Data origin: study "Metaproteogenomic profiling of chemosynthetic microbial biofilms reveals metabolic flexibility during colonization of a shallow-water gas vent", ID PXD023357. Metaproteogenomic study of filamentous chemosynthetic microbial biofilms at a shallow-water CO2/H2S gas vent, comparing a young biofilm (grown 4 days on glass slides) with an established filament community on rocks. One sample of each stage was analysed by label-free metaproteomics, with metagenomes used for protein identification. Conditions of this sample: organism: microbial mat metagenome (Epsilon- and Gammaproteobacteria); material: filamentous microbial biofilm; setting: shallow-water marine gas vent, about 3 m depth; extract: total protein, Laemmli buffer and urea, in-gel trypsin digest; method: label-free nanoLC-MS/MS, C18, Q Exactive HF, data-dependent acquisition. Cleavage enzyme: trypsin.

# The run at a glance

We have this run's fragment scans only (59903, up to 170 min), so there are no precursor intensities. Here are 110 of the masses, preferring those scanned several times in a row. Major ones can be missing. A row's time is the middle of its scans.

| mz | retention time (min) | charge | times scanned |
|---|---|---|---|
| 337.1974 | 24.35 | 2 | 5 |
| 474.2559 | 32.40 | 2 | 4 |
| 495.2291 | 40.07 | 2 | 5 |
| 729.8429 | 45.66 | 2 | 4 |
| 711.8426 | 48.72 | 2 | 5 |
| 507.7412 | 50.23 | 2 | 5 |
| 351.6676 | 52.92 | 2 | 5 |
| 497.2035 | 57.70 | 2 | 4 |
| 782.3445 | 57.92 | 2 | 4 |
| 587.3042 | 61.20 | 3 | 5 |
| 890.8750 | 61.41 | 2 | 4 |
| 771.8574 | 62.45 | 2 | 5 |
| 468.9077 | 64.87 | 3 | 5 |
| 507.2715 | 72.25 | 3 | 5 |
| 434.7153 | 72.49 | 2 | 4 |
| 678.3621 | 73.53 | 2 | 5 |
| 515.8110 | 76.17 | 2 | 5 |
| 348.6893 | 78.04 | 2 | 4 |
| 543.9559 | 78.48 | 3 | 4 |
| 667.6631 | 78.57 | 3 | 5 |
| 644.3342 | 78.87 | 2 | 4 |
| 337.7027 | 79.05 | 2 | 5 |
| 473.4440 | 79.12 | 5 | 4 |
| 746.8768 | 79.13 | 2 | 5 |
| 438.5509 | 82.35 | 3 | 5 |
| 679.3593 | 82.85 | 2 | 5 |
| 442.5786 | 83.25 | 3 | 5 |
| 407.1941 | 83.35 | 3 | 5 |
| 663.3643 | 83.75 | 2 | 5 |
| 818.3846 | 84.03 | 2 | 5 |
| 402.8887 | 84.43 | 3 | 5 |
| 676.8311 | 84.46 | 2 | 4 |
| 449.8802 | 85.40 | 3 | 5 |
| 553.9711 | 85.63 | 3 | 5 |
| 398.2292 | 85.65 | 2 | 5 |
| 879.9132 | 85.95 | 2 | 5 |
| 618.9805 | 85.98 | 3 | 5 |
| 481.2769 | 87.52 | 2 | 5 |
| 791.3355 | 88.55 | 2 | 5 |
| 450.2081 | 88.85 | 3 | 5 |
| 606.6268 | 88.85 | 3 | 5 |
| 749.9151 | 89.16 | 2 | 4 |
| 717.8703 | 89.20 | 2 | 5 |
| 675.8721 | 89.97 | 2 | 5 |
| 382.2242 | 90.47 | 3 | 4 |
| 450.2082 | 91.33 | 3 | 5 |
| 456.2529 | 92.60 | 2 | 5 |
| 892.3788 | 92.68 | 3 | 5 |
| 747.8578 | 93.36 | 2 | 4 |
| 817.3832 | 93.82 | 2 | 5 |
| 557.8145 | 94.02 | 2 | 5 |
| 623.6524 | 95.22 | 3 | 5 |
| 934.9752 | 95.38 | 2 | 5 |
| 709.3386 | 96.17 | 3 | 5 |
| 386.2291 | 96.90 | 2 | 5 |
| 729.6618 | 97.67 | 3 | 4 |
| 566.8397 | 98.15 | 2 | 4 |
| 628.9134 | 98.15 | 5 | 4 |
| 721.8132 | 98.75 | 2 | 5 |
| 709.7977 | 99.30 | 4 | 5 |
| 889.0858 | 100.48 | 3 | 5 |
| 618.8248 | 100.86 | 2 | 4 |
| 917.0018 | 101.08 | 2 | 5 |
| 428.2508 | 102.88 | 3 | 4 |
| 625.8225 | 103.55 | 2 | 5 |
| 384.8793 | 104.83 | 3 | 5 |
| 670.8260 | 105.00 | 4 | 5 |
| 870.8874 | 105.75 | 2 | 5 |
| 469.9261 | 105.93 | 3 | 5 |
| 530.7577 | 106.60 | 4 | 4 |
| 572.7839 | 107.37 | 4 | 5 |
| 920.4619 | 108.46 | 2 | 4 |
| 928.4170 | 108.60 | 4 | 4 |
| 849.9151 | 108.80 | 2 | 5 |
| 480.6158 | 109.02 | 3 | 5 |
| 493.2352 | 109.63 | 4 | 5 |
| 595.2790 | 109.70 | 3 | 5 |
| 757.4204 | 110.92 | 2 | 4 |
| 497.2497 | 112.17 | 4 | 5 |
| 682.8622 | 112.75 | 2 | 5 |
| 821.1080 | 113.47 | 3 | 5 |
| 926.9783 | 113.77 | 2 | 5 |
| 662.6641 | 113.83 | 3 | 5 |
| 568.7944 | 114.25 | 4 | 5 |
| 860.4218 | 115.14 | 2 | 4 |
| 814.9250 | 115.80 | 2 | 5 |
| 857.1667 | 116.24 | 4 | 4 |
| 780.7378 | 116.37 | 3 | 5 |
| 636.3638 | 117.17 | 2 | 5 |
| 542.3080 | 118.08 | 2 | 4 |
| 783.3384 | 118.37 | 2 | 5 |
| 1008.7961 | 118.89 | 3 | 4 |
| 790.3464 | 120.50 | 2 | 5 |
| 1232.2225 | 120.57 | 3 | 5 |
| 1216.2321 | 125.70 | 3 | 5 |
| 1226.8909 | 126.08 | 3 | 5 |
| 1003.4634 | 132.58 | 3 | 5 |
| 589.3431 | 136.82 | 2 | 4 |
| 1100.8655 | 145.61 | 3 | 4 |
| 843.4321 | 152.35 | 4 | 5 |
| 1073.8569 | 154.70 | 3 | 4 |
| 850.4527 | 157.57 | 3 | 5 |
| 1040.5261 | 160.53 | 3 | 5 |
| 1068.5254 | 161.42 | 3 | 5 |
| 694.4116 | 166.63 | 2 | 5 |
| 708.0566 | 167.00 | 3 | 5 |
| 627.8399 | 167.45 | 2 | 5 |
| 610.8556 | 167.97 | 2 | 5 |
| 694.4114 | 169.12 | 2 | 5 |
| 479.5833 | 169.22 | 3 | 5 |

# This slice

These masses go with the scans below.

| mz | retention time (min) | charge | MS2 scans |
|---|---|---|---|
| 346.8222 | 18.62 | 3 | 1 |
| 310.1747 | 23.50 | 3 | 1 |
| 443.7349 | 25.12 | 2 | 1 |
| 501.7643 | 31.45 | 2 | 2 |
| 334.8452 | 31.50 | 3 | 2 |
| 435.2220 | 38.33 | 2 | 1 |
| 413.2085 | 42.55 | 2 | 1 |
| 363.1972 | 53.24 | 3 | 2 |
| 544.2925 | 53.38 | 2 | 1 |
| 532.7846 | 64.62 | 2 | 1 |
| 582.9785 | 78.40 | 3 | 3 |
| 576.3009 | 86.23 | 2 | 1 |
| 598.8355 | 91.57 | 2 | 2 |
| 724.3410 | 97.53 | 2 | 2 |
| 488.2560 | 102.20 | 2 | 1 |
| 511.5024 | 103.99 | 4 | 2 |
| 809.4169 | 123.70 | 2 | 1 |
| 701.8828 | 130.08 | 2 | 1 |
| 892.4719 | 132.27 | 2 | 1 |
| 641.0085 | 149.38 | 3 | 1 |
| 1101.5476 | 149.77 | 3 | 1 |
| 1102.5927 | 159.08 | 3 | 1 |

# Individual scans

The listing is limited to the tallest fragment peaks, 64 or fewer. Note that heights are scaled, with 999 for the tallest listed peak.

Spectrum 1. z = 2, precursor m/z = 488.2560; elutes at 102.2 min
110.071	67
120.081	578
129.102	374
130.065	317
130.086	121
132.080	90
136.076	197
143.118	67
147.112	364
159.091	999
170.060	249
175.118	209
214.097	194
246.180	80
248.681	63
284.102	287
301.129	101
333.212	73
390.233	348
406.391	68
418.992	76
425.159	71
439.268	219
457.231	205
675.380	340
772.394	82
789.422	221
Peptide call: none found

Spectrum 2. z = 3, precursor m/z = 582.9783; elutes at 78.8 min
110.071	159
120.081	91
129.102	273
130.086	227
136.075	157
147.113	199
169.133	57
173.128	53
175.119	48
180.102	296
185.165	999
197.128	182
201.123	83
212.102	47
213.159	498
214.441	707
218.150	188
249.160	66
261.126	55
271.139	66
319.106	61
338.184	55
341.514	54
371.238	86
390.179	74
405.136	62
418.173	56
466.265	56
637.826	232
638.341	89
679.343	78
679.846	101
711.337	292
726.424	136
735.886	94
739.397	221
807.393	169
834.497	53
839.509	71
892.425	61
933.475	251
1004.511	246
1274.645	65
Peptide call: LVIM[+15.9949]GGGVAGHTTATFAK - very high, 99%
Labelled peaks: 185.165 [a2] | 213.159 [b2] | 711.337 [y15^2+] | 129.102 [y1-H2O] | 933.475 [y9] | 1004.511 [y10] | 637.826 [y14^2+] | 130.086 [y1-NH3] | 739.397 [y7] | 147.113 [y1] | 218.150 [y2] | 110.071 [H immonium] | 679.846 [y15-CH4SO^2+ M+1] | 120.081 [F immonium] | 201.123 [y2-NH3] | 679.343 [y15-CH4SO^2+] | 271.139 [internal GGGV] | 1274.645 [y14] | 319.106 [internal M[+15.9949]GGG] | 466.265 [y4] | 261.126 [internal IM[+15.9949]]

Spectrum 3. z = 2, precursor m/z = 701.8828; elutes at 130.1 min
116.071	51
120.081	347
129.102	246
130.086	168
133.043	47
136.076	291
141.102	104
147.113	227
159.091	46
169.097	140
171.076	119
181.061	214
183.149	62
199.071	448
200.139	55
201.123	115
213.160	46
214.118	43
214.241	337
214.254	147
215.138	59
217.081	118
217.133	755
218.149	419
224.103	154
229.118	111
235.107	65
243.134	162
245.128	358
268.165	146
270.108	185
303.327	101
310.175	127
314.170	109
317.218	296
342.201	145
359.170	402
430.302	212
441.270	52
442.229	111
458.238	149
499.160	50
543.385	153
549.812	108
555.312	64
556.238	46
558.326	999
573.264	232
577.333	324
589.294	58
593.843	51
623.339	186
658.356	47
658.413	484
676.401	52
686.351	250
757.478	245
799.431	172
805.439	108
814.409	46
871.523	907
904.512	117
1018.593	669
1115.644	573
Peptide call: ESAPFNVDIIVAK - very high, 99%
Labelled peaks: 558.326 [y10^2+] | 871.523 [y8] | 217.133 [internal PF-CO] | 1018.593 [y9] | 1115.644 [y10] | 658.413 [y6] | 199.071 [b2-H2O] | 218.149 [y2] | 359.170 [internal PFN] | 245.128 [internal PF] | 120.081 [F immonium] | 317.218 [y3] | 686.351 [internal PFNVDI] | 129.102 [y1-H2O] | 757.478 [y7] | 573.264 [internal PFNVD] | 147.113 [y1] | 430.302 [y4] | 270.108 [b3-H2O] | 130.086 [y1-NH3] | 543.385 [y5] | 458.238 [internal PFNV] | 342.201 [internal DII] | 169.097 [internal AP] | 217.081 [b2] | 201.123 [y2-NH3] | 229.118 [internal DI] | 442.229 [internal NVDI] | 549.812 [y10-NH3^2+] | 141.102 [internal AP-CO] | 200.139 [y2-H2O] | 441.270 [internal VDII] | 593.843 [y11^2+] | 213.160 [internal IV] | 214.118 [internal NV]

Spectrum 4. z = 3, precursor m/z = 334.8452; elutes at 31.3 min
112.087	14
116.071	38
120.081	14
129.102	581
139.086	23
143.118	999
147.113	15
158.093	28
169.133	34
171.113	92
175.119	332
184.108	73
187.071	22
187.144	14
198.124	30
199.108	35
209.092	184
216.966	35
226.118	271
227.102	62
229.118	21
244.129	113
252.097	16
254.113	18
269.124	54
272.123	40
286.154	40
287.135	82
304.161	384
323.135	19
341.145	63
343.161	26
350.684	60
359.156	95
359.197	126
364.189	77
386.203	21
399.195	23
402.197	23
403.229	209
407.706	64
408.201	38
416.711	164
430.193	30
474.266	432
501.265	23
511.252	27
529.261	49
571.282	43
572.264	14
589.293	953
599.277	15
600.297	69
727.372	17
Peptide call: GIDKDAVER - very high, 99%
Labelled peaks: 143.118 [a2] | 589.293 [y5] | 474.266 [y4] | 304.161 [y2] | 175.119 [y1] | 403.229 [y3] | 416.711 [y7^2+] | 359.197 [y6^2+] | 244.129 [internal DK] | 359.156 [internal DKD] | 171.113 [b2] | 287.135 [y2-NH3] | 600.297 [b6] | 407.706 [y7-H2O^2+] | 350.684 [y6-NH3^2+] | 529.261 [b5] | 571.282 [y5-H2O] | 286.154 [y2-H2O] | 408.201 [y7-NH3^2+] | 199.108 [b4-NH3^2+] | 430.193 [internal DKDA] | 158.093 [y1-NH3] | 511.252 [b5-H2O] | 501.265 [a5] | 187.071 [internal DA] | 229.118 [internal ID] | 386.203 [y3-NH3] | 112.087 [R-NH3 immonium] | 572.264 [y5-NH3]

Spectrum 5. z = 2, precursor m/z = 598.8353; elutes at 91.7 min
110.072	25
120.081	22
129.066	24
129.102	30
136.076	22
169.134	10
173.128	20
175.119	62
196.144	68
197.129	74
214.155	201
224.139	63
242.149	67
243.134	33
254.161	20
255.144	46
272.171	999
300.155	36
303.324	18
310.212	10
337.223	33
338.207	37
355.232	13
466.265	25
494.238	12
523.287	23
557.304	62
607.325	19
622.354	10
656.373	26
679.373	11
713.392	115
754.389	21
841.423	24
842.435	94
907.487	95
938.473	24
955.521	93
Peptide call: QIIEGVGLDPR - very high, 99%
Labelled peaks: 272.171 [y2] | 214.155 [a2] | 713.392 [y7] | 907.487 [b9-H2O] | 842.435 [y8] | 955.521 [y9] | 242.149 [b2] | 224.139 [b2-H2O] | 557.304 [y5] | 175.119 [y1] | 255.144 [y2-NH3] | 338.207 [b3-NH3] | 300.155 [internal IEG] | 337.223 [b3-H2O] | 243.134 [internal IE] | 656.373 [y6] | 466.265 [b4-H2O] | 523.287 [b5-H2O] | 254.161 [y2-H2O] | 355.232 [b3] | 679.373 [b7-H2O] | 622.354 [b6-H2O]

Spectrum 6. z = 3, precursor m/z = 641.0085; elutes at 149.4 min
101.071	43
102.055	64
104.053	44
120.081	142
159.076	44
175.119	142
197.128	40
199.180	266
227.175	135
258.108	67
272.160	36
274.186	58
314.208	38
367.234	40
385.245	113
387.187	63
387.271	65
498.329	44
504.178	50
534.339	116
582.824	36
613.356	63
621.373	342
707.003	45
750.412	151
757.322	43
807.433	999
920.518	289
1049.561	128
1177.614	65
Peptide call: LLSAIDMQEIGESFIVR - very high, 99%
Labelled peaks: 807.433 [y7] | 621.373 [y5] | 920.518 [y8] | 199.180 [a2] | 750.412 [y6] | 120.081 [F immonium] | 175.119 [y1] | 227.175 [b2] | 1049.561 [y9] | 534.339 [y4] | 385.245 [b4] | 258.108 [internal QE] | 387.271 [y3] | 1177.614 [y10] | 102.055 [E immonium] | 613.356 [b6] | 387.187 [internal SAID] | 274.186 [y2] | 504.178 [internal DMQE] | 104.053 [M immonium] | 159.076 [internal SA] | 498.329 [b5] | 101.071 [Q immonium] | 367.234 [b4-H2O] | 314.208 [b3] | 272.160 [internal LSA]

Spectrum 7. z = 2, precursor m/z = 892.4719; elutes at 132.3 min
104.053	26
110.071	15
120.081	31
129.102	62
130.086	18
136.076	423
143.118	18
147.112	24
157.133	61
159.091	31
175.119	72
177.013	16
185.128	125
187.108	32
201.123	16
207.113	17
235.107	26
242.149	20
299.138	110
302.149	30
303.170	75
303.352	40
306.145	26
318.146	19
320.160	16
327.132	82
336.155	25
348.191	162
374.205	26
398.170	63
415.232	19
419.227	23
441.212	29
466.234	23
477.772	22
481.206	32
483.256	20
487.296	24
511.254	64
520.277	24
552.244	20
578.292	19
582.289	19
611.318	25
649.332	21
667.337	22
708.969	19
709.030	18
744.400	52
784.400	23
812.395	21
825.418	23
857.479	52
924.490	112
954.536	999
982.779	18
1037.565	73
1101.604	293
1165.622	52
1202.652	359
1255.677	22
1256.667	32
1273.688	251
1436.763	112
Peptide call: ALYYATFPIQEQALR - very high, 99%
Labelled peaks: 954.536 [y8] | 136.076 [Y immonium] | 1202.652 [y10] | 1101.604 [y9] | 1273.688 [y11] | 348.191 [b3] | 185.128 [b2] | 1436.763 [y12] | 299.138 [internal YY-CO] | 327.132 [internal YY] | 175.119 [y1] | 511.254 [b4] | 398.170 [internal YYA] | 157.133 [a2] | 857.479 [y7] | 744.400 [y6] | 1256.667 [y11-NH3] | 120.081 [F immonium] | 302.149 [internal ATF-H2O] | 235.107 [internal YA] | 336.155 [internal YAT] | 487.296 [y4] | 667.337 [internal PIQEQA] | 1255.677 [y11-H2O] | 477.772 [y8^2+] | 812.395 [b7-H2O] | 242.149 [internal IQ] | 483.256 [a4] | 318.146 [internal YAT-H2O] | 582.289 [b5] | 207.113 [internal YA-CO] | 320.160 [internal ATF]

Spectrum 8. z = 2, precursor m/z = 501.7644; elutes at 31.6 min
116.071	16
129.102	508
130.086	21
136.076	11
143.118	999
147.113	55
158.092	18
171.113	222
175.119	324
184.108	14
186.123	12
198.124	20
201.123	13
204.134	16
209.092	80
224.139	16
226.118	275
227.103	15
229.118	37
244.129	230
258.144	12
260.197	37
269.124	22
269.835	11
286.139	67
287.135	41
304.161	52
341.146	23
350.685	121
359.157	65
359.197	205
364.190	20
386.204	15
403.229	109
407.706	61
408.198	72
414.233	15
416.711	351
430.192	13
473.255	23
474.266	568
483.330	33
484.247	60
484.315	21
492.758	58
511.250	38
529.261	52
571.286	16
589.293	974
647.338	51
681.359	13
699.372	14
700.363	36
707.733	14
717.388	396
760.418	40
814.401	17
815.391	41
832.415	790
Same neutral mass as scan 4, in a different charge state and at about the same time. Recurring here: scan 4's b5, y1, y2, y3, y4, y5, y6^2+ and y7^2+.
Peptide call: GIDKDAVER - very high, 99%
Labelled peaks: 143.118 [a2] | 589.293 [y5] | 832.415 [y7] | 474.266 [y4] | 717.388 [y6] | 416.711 [y7^2+] | 175.119 [y1] | 244.129 [internal DK] | 171.113 [b2] | 359.197 [y6^2+] | 350.685 [y6-NH3^2+] | 403.229 [y3] | 408.198 [y7-NH3^2+] | 286.139 [b3] | 359.157 [internal DKD] | 407.706 [y7-H2O^2+] | 492.758 [precursor-H2O^2+] | 304.161 [y2] | 529.261 [b5] | 287.135 [y2-NH3] | 815.391 [y7-NH3] | 511.250 [b5-H2O] | 229.118 [internal ID] | 700.363 [y6-NH3] | 473.255 [y8^2+] | 158.092 [y1-NH3] | 814.401 [y7-H2O] | 571.286 [y5-H2O] | 414.233 [b4] | 386.204 [y3-NH3] | 699.372 [b7] | 201.123 [internal ID-CO] | 681.359 [b7-H2O] | 430.192 [internal DKDA] | 258.144 [a3]

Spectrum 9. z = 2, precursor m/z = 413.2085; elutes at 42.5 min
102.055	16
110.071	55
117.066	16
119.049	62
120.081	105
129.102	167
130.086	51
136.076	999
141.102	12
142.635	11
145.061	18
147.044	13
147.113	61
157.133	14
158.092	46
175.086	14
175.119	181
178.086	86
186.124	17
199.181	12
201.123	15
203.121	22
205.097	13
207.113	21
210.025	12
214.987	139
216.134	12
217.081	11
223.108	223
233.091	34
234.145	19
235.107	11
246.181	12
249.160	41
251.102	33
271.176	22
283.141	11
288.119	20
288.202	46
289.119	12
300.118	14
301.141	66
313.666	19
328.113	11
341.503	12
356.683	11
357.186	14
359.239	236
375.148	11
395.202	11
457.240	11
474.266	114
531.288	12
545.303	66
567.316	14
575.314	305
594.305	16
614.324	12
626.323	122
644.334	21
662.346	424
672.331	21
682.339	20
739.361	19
Peptide call: YSTDALR - high, 95%
Labelled peaks: 136.076 [Y immonium] | 662.346 [y6] | 575.314 [y5] | 359.239 [y3] | 223.108 [a2] | 175.119 [y1] | 474.266 [y4] | 288.202 [y2] | 158.092 [y1-NH3] | 233.091 [b2-H2O] | 251.102 [b2] | 271.176 [y2-NH3] | 644.334 [y6-H2O] | 288.119 [internal TDA] | 457.240 [y4-NH3] | 375.148 [internal STDA] | 217.081 [internal TD]

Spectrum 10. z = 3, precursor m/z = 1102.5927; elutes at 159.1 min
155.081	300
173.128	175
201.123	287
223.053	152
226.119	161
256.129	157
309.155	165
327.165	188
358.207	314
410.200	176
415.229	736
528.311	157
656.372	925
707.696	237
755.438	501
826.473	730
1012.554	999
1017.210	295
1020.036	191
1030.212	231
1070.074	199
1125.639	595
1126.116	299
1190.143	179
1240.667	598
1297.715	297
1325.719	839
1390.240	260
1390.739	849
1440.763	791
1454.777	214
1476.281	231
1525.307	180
Peptide call: unknown

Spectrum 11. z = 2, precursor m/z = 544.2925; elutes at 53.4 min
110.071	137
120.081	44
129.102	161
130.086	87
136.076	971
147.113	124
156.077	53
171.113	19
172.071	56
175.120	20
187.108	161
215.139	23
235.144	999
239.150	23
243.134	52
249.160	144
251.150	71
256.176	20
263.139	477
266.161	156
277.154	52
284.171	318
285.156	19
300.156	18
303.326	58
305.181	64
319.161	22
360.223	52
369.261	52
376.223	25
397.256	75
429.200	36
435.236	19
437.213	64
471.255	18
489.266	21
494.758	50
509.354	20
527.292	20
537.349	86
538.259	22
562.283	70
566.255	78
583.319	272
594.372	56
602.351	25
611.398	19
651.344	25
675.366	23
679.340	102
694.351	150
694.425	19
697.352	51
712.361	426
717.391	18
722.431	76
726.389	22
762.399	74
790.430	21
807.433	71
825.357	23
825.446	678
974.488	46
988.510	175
Peptide call: VYLEGEIHK - very high, 99%
Labelled peaks: 235.144 [a2] | 136.076 [Y immonium] | 825.446 [y7] | 263.139 [b2] | 712.361 [y6] | 284.171 [y2] | 583.319 [y5] | 988.510 [y8] | 129.102 [y1-H2O] | 266.161 [y2-H2O] | 694.351 [y6-H2O] | 249.160 [internal YL-CO] | 110.071 [H immonium] | 147.113 [y1] | 130.086 [y1-NH3] | 397.256 [y3] | 807.433 [y7-H2O] | 251.150 [internal IH] | 562.283 [b5] | 437.213 [internal GEIH] | 243.134 [internal LE] | 277.154 [internal YL] | 494.758 [y8^2+] | 429.200 [internal LEGE] | 376.223 [b3] | 215.139 [internal LE-CO] | 300.156 [internal LEG]

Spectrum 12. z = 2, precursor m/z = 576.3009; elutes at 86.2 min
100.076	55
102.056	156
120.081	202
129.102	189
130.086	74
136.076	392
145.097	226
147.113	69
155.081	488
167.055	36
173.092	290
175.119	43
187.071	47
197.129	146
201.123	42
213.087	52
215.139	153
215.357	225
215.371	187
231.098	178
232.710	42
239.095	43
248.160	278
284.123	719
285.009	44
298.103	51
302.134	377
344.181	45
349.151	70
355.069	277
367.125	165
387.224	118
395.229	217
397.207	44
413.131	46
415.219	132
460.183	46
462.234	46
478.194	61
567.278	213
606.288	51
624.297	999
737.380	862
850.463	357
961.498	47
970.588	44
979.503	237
Peptide call: ATEILGGDFTK - low, 50%; ATELLGGDFTK - low, 50%
Labelled peaks for the first candidate: 624.297 [y6] | 737.380 [y7] | 284.123 [b3-H2O] | 155.081 [b2-H2O] | 302.134 [b3] | 850.463 [y8] | 173.092 [b2] | 248.160 [y2] | 979.503 [y9] | 145.097 [a2] | 395.229 [y3] | 567.278 [y5] | 120.081 [F immonium] | 129.102 [y1-H2O] | 231.098 [internal TE] | 102.056 [E immonium] | 415.219 [b4] | 387.224 [a4] | 130.086 [y1-NH3] | 147.113 [y1] | 213.087 [internal TE-H2O] | 606.288 [y6-H2O] | 961.498 [y9-H2O] | 344.181 [internal TEI] | 397.207 [b4-H2O]

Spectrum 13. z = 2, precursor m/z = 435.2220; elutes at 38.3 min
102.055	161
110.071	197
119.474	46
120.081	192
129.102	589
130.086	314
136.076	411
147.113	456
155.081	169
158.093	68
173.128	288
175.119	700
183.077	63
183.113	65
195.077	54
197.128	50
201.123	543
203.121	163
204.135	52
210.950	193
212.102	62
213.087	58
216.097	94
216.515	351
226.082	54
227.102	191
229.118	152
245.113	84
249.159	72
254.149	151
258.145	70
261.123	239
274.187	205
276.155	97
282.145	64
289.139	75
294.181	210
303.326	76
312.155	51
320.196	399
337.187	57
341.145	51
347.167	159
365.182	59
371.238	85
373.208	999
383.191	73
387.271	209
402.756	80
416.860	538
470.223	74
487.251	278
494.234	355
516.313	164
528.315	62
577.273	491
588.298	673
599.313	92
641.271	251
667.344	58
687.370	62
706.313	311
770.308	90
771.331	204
Peptide call: [-17.0265]-QAVTNPEK - very high, 99%
Labelled peaks: 373.208 [y3] | 588.298 [y5] | 129.102 [y1-H2O] | 147.113 [y1] | 130.086 [y1-NH3] | 487.251 [y4] | 155.081 [a2] | 102.055 [E immonium] | 254.149 [a3] | 276.155 [y2] | 470.223 [y4-NH3] | 383.191 [b4] | 258.145 [y2-H2O] | 282.145 [b3] | 183.077 [b2] | 687.370 [y6] | 365.182 [b4-H2O] | 341.145 [internal NPE]

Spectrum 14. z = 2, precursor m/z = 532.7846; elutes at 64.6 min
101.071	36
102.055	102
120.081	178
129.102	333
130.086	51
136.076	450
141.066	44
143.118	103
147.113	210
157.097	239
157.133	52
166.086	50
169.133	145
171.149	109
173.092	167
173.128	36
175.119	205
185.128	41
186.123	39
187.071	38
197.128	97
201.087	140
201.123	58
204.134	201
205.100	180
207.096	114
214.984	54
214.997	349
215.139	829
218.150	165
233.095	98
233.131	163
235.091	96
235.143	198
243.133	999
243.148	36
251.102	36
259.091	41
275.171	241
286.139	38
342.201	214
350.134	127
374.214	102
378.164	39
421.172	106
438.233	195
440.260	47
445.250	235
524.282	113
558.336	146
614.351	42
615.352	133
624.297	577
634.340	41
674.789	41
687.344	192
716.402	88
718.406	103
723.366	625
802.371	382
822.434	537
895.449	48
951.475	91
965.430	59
Peptide call: LEVVGQ[+0.9840]YAGK - very high, 98%
Labelled peaks: 243.133 [b2] | 215.139 [a2] | 723.366 [y7] | 624.297 [y6] | 822.434 [y8] | 136.076 [Y immonium] | 129.102 [y1-H2O] | 275.171 [y3] | 157.097 [internal VG] | 342.201 [b3] | 147.113 [y1] | 204.134 [y2] | 438.233 [y4] | 350.134 [internal GQ[+0.9840]Y] | 421.172 [internal GQ[+0.9840]YA] | 102.055 [E immonium] | 951.475 [y9] | 130.086 [y1-NH3] | 186.123 [y2-H2O] | 286.139 [internal VGQ[+0.9840]] | 187.071 [internal GQ[+0.9840]]

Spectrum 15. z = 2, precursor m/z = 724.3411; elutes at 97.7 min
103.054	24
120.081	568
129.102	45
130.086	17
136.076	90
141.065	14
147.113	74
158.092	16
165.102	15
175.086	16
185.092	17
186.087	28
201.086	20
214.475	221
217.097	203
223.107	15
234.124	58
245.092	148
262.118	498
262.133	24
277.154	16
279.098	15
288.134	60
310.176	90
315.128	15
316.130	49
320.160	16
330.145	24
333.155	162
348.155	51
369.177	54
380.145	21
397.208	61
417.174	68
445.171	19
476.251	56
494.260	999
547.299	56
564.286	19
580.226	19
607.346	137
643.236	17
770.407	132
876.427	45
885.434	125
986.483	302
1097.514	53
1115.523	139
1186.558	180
Peptide call: FNAETDYLPSYK - very high, 99%
Labelled peaks: 494.260 [y4] | 120.081 [F immonium] | 262.118 [b2] | 986.483 [y8] | 1186.558 [y10] | 333.155 [b3] | 245.092 [b2-NH3] | 1115.523 [y9] | 607.346 [y5] | 770.407 [y6] | 885.434 [y7] | 310.176 [y2] | 136.076 [Y immonium] | 147.113 [y1] | 397.208 [y3] | 234.124 [a2] | 476.251 [y4-H2O] | 1097.514 [y9-H2O] | 348.155 [internal PSY] | 316.130 [b3-NH3] | 129.102 [y1-H2O] | 186.087 [internal NA] | 330.145 [internal PSY-H2O] | 380.145 [internal TDY] | 201.086 [internal AE] | 445.171 [b4-NH3] | 130.086 [y1-NH3] | 185.092 [internal PS] | 277.154 [internal YL] | 158.092 [internal NA-CO] | 315.128 [internal NAE] | 279.098 [internal DY]

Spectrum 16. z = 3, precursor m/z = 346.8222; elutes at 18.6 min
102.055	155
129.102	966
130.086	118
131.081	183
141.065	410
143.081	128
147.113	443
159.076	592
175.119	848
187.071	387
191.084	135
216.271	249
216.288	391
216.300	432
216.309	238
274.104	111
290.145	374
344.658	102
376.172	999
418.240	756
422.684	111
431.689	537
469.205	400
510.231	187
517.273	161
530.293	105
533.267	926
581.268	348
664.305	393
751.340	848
Peptide call: TGESMDKDR - very high, 99%
Labelled peaks: 376.172 [y6^2+] | 533.267 [y4] | 751.340 [y6] | 175.119 [y1] | 418.240 [y3] | 159.076 [b2] | 431.689 [y7-H2O^2+] | 141.065 [b2-H2O] | 469.205 [y8^2+] | 664.305 [y5] | 187.071 [internal GE] | 290.145 [y2] | 131.081 [a2] | 102.055 [E immonium] | 274.104 [internal GES]

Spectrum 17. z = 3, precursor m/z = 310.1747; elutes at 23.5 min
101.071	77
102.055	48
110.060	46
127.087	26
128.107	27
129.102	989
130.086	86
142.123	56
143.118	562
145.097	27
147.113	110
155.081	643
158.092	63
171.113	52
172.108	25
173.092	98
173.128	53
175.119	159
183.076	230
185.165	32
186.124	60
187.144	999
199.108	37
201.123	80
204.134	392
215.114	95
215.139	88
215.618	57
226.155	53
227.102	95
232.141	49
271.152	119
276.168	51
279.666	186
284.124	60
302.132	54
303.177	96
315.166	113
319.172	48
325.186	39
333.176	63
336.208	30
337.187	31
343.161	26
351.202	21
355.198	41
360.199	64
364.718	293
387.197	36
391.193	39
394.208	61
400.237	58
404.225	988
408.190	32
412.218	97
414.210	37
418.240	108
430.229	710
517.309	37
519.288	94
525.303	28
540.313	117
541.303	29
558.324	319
Peptide call: EAGIKPEGK - very high, 99%
Labelled peaks: 129.102 [y1-H2O] | 430.229 [y4] | 204.134 [y2] | 558.324 [y5] | 364.718 [y7^2+] | 183.076 [b2-H2O] | 279.666 [y5^2+] | 271.152 [y5-NH3^2+] | 540.313 [y5-H2O] | 315.166 [y3-H2O] | 147.113 [y1] | 173.092 [a2] | 412.218 [y4-H2O] | 130.086 [y1-NH3] | 333.176 [y3] | 186.124 [y2-H2O] | 284.124 [internal PEG] | 400.237 [y8^2+] | 215.618 [y4^2+] | 102.055 [a1] | 355.198 [internal KPE] | 337.187 [internal KPE-H2O] | 336.208 [y6^2+] | 541.303 [y5-NH3]

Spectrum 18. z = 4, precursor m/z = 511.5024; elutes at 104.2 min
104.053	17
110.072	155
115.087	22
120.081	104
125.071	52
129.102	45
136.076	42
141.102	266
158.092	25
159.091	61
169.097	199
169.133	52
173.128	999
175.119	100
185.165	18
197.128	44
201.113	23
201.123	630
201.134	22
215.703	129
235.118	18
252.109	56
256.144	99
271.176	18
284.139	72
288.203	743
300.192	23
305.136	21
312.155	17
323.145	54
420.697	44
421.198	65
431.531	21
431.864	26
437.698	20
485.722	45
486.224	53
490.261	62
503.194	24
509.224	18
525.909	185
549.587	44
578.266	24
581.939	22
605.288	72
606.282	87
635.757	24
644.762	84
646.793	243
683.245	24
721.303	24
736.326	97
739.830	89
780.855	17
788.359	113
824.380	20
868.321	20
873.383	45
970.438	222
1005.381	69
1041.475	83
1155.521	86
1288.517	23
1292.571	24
Peptide call: SLVPAPWHNAPHMDSDLR - very high, 99%
Labelled peaks: 173.128 [a2] | 288.203 [y2] | 201.123 [b2] | 141.102 [internal PA-CO] | 646.793 [y11^2+] | 970.438 [y8] | 169.097 [internal PA] | 525.909 [y13^3+] | 110.072 [H immonium] | 788.359 [y13^2+] | 175.119 [y1] | 256.144 [internal PW-CO] | 736.326 [y6] | 739.830 [y12^2+] | 606.282 [internal PWHNA] | 1155.521 [y10] | 1041.475 [y9] | 605.288 [y5] | 284.139 [internal PW] | 421.198 [internal PWH] | 490.261 [y4] | 159.091 [W immonium] | 252.109 [internal HN] | 323.145 [internal HNA] | 486.224 [y8^2+ M+1] | 169.133 [internal VP-CO] | 485.722 [y8^2+] | 873.383 [y7] | 549.587 [y14^3+] | 197.128 [internal VP] | 431.864 [y11^3+ M+1] | 158.092 [y1-NH3] | 578.266 [y10^2+] | 683.245 [internal PHMDSD] | 1292.571 [y11] | 300.192 [b3] | 581.939 [y15^3+] | 431.531 [y11^3+] | 235.118 [internal PH] | 271.176 [y2-NH3] | 509.224 [internal WHNA] | 104.053 [M immonium]

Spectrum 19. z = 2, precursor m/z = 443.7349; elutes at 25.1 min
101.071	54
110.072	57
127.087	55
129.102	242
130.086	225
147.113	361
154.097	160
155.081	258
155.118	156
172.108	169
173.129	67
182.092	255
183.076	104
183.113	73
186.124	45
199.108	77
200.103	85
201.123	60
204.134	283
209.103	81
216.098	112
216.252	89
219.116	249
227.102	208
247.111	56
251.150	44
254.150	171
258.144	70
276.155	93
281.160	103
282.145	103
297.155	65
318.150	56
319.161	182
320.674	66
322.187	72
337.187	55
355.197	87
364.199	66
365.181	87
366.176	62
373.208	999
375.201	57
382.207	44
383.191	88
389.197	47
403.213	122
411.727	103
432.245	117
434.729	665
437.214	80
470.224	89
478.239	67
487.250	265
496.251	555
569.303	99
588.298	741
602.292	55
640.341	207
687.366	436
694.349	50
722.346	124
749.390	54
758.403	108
Compared with scan 13, this peptide measures about 17.03 Da heavier. Recurring here: that scan's y1, y2, y3, y4, y5 and y6. Shifted by that mass: that scan's b2 to 200.103.
Peptide call: QAVTNPEK - very high, 99%
Labelled peaks: 373.208 [y3] | 588.298 [y5] | 434.729 [precursor-H2O^2+] | 496.251 [b5-H2O] | 687.366 [y6] | 147.113 [y1] | 487.250 [y4] | 182.092 [b2-H2O] | 129.102 [y1-H2O] | 130.086 [y1-NH3] | 227.102 [internal PE] | 172.108 [a2] | 722.346 [b7-H2O] | 216.098 [internal TN] | 758.403 [y7] | 183.076 [b2-NH3] | 282.145 [b3-NH3] | 281.160 [b3-H2O] | 276.155 [y2] | 470.224 [y4-NH3] | 383.191 [b4-NH3] | 355.197 [y3-H2O] | 200.103 [b2] | 199.108 [internal PE-CO] | 183.113 [internal VT-H2O] | 258.144 [y2-H2O] | 173.129 [internal VT-CO] | 201.123 [internal VT] | 101.071 [a1] | 382.207 [b4-H2O]

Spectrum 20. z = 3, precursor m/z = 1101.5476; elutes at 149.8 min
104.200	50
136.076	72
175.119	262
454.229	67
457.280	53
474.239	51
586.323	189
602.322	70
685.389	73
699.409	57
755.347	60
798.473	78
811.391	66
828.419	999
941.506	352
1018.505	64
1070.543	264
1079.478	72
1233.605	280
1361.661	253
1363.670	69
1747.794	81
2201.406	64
Peptide call: IDLPFLVM[+15.9949]ATQNPVEQEGAYELPEAQLDR - high, 90%
Labelled peaks: 828.419 [y7] | 941.506 [y8] | 1233.605 [y10] | 1070.543 [y9] | 175.119 [y1] | 1361.661 [y12] | 586.323 [b5] | 1747.794 [y15] | 798.473 [b7] | 136.076 [Y immonium] | 602.322 [y5] | 454.229 [internal PVEQ] | 811.391 [y7-NH3] | 699.409 [b6] | 457.280 [internal PFLV]

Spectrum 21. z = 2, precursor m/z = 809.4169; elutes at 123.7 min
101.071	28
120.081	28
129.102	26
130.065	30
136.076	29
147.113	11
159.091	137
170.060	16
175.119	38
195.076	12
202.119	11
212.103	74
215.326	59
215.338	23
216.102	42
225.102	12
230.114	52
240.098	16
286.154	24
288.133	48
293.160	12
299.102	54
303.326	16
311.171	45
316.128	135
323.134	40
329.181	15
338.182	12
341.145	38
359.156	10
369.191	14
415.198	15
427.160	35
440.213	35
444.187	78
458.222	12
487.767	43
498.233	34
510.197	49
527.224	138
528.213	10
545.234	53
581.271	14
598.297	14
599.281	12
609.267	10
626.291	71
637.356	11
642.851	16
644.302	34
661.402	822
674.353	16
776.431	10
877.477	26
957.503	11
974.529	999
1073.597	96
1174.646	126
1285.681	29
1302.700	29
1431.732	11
Peptide call: no reliable match

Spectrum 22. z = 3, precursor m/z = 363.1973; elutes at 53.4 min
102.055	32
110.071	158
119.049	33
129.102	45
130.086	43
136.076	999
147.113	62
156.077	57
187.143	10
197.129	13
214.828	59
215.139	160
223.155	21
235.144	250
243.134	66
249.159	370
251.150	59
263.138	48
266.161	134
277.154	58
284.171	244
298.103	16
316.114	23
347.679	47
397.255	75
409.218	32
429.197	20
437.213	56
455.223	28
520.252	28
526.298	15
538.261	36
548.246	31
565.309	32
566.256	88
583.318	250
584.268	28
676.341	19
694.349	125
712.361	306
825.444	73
Same neutral mass as scan 11, in a different charge state and at about the same time. The peaks in common include scan 11's b2, y1, y2, y3, y5, y6 and y7.
Peptide call: VYLEGEIHK - very high, 99%
Labelled peaks: 136.076 [Y immonium] | 249.159 [internal YL-CO] | 712.361 [y6] | 235.144 [a2] | 583.318 [y5] | 284.171 [y2] | 215.139 [internal LE-CO] | 110.071 [H immonium] | 266.161 [y2-H2O] | 694.349 [y6-H2O] | 397.255 [y3] | 825.444 [y7] | 243.134 [internal LE] | 147.113 [y1] | 251.150 [internal IH] | 277.154 [internal YL] | 437.213 [internal GEIH] | 263.138 [b2] | 347.679 [y6-H2O^2+] | 129.102 [y1-H2O] | 130.086 [y1-NH3] | 102.055 [E immonium] | 565.309 [y5-H2O] | 316.114 [internal EGE] | 223.155 [internal IH-CO] | 429.197 [internal LEGE] | 298.103 [internal EGE-H2O] | 526.298 [y4]

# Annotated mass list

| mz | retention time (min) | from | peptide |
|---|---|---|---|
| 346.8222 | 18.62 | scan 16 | TGESMDKDR |
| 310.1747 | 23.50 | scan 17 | EAGIKPEGK |
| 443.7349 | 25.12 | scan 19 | QAVTNPEK |
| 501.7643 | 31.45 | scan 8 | GIDKDAVER |
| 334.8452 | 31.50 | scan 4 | GIDKDAVER |
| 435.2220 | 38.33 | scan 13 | [-17.0265]-QAVTNPEK |
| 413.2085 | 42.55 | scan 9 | YSTDALR |
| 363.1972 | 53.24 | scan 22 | VYLEGEIHK |
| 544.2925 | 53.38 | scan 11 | VYLEGEIHK |
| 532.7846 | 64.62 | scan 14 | LEVVGQ[+0.9840]YAGK |
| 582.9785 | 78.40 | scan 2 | LVIM[+15.9949]GGGVAGHTTATFAK |
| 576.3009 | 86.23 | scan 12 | ATEILGGDFTK (I or L uncertain) |
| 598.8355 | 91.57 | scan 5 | QIIEGVGLDPR |
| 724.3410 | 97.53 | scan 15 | FNAETDYLPSYK |
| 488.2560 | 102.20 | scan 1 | unknown |
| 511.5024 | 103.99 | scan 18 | SLVPAPWHNAPHMDSDLR |
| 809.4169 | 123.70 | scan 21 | unknown |
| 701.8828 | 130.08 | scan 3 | ESAPFNVDIIVAK |
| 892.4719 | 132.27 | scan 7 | ALYYATFPIQEQALR |
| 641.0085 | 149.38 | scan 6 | LLSAIDMQEIGESFIVR |
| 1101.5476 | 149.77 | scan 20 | IDLPFLVM[+15.9949]ATQNPVEQEGAYELPEAQLDR |
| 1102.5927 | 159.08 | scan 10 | unknown |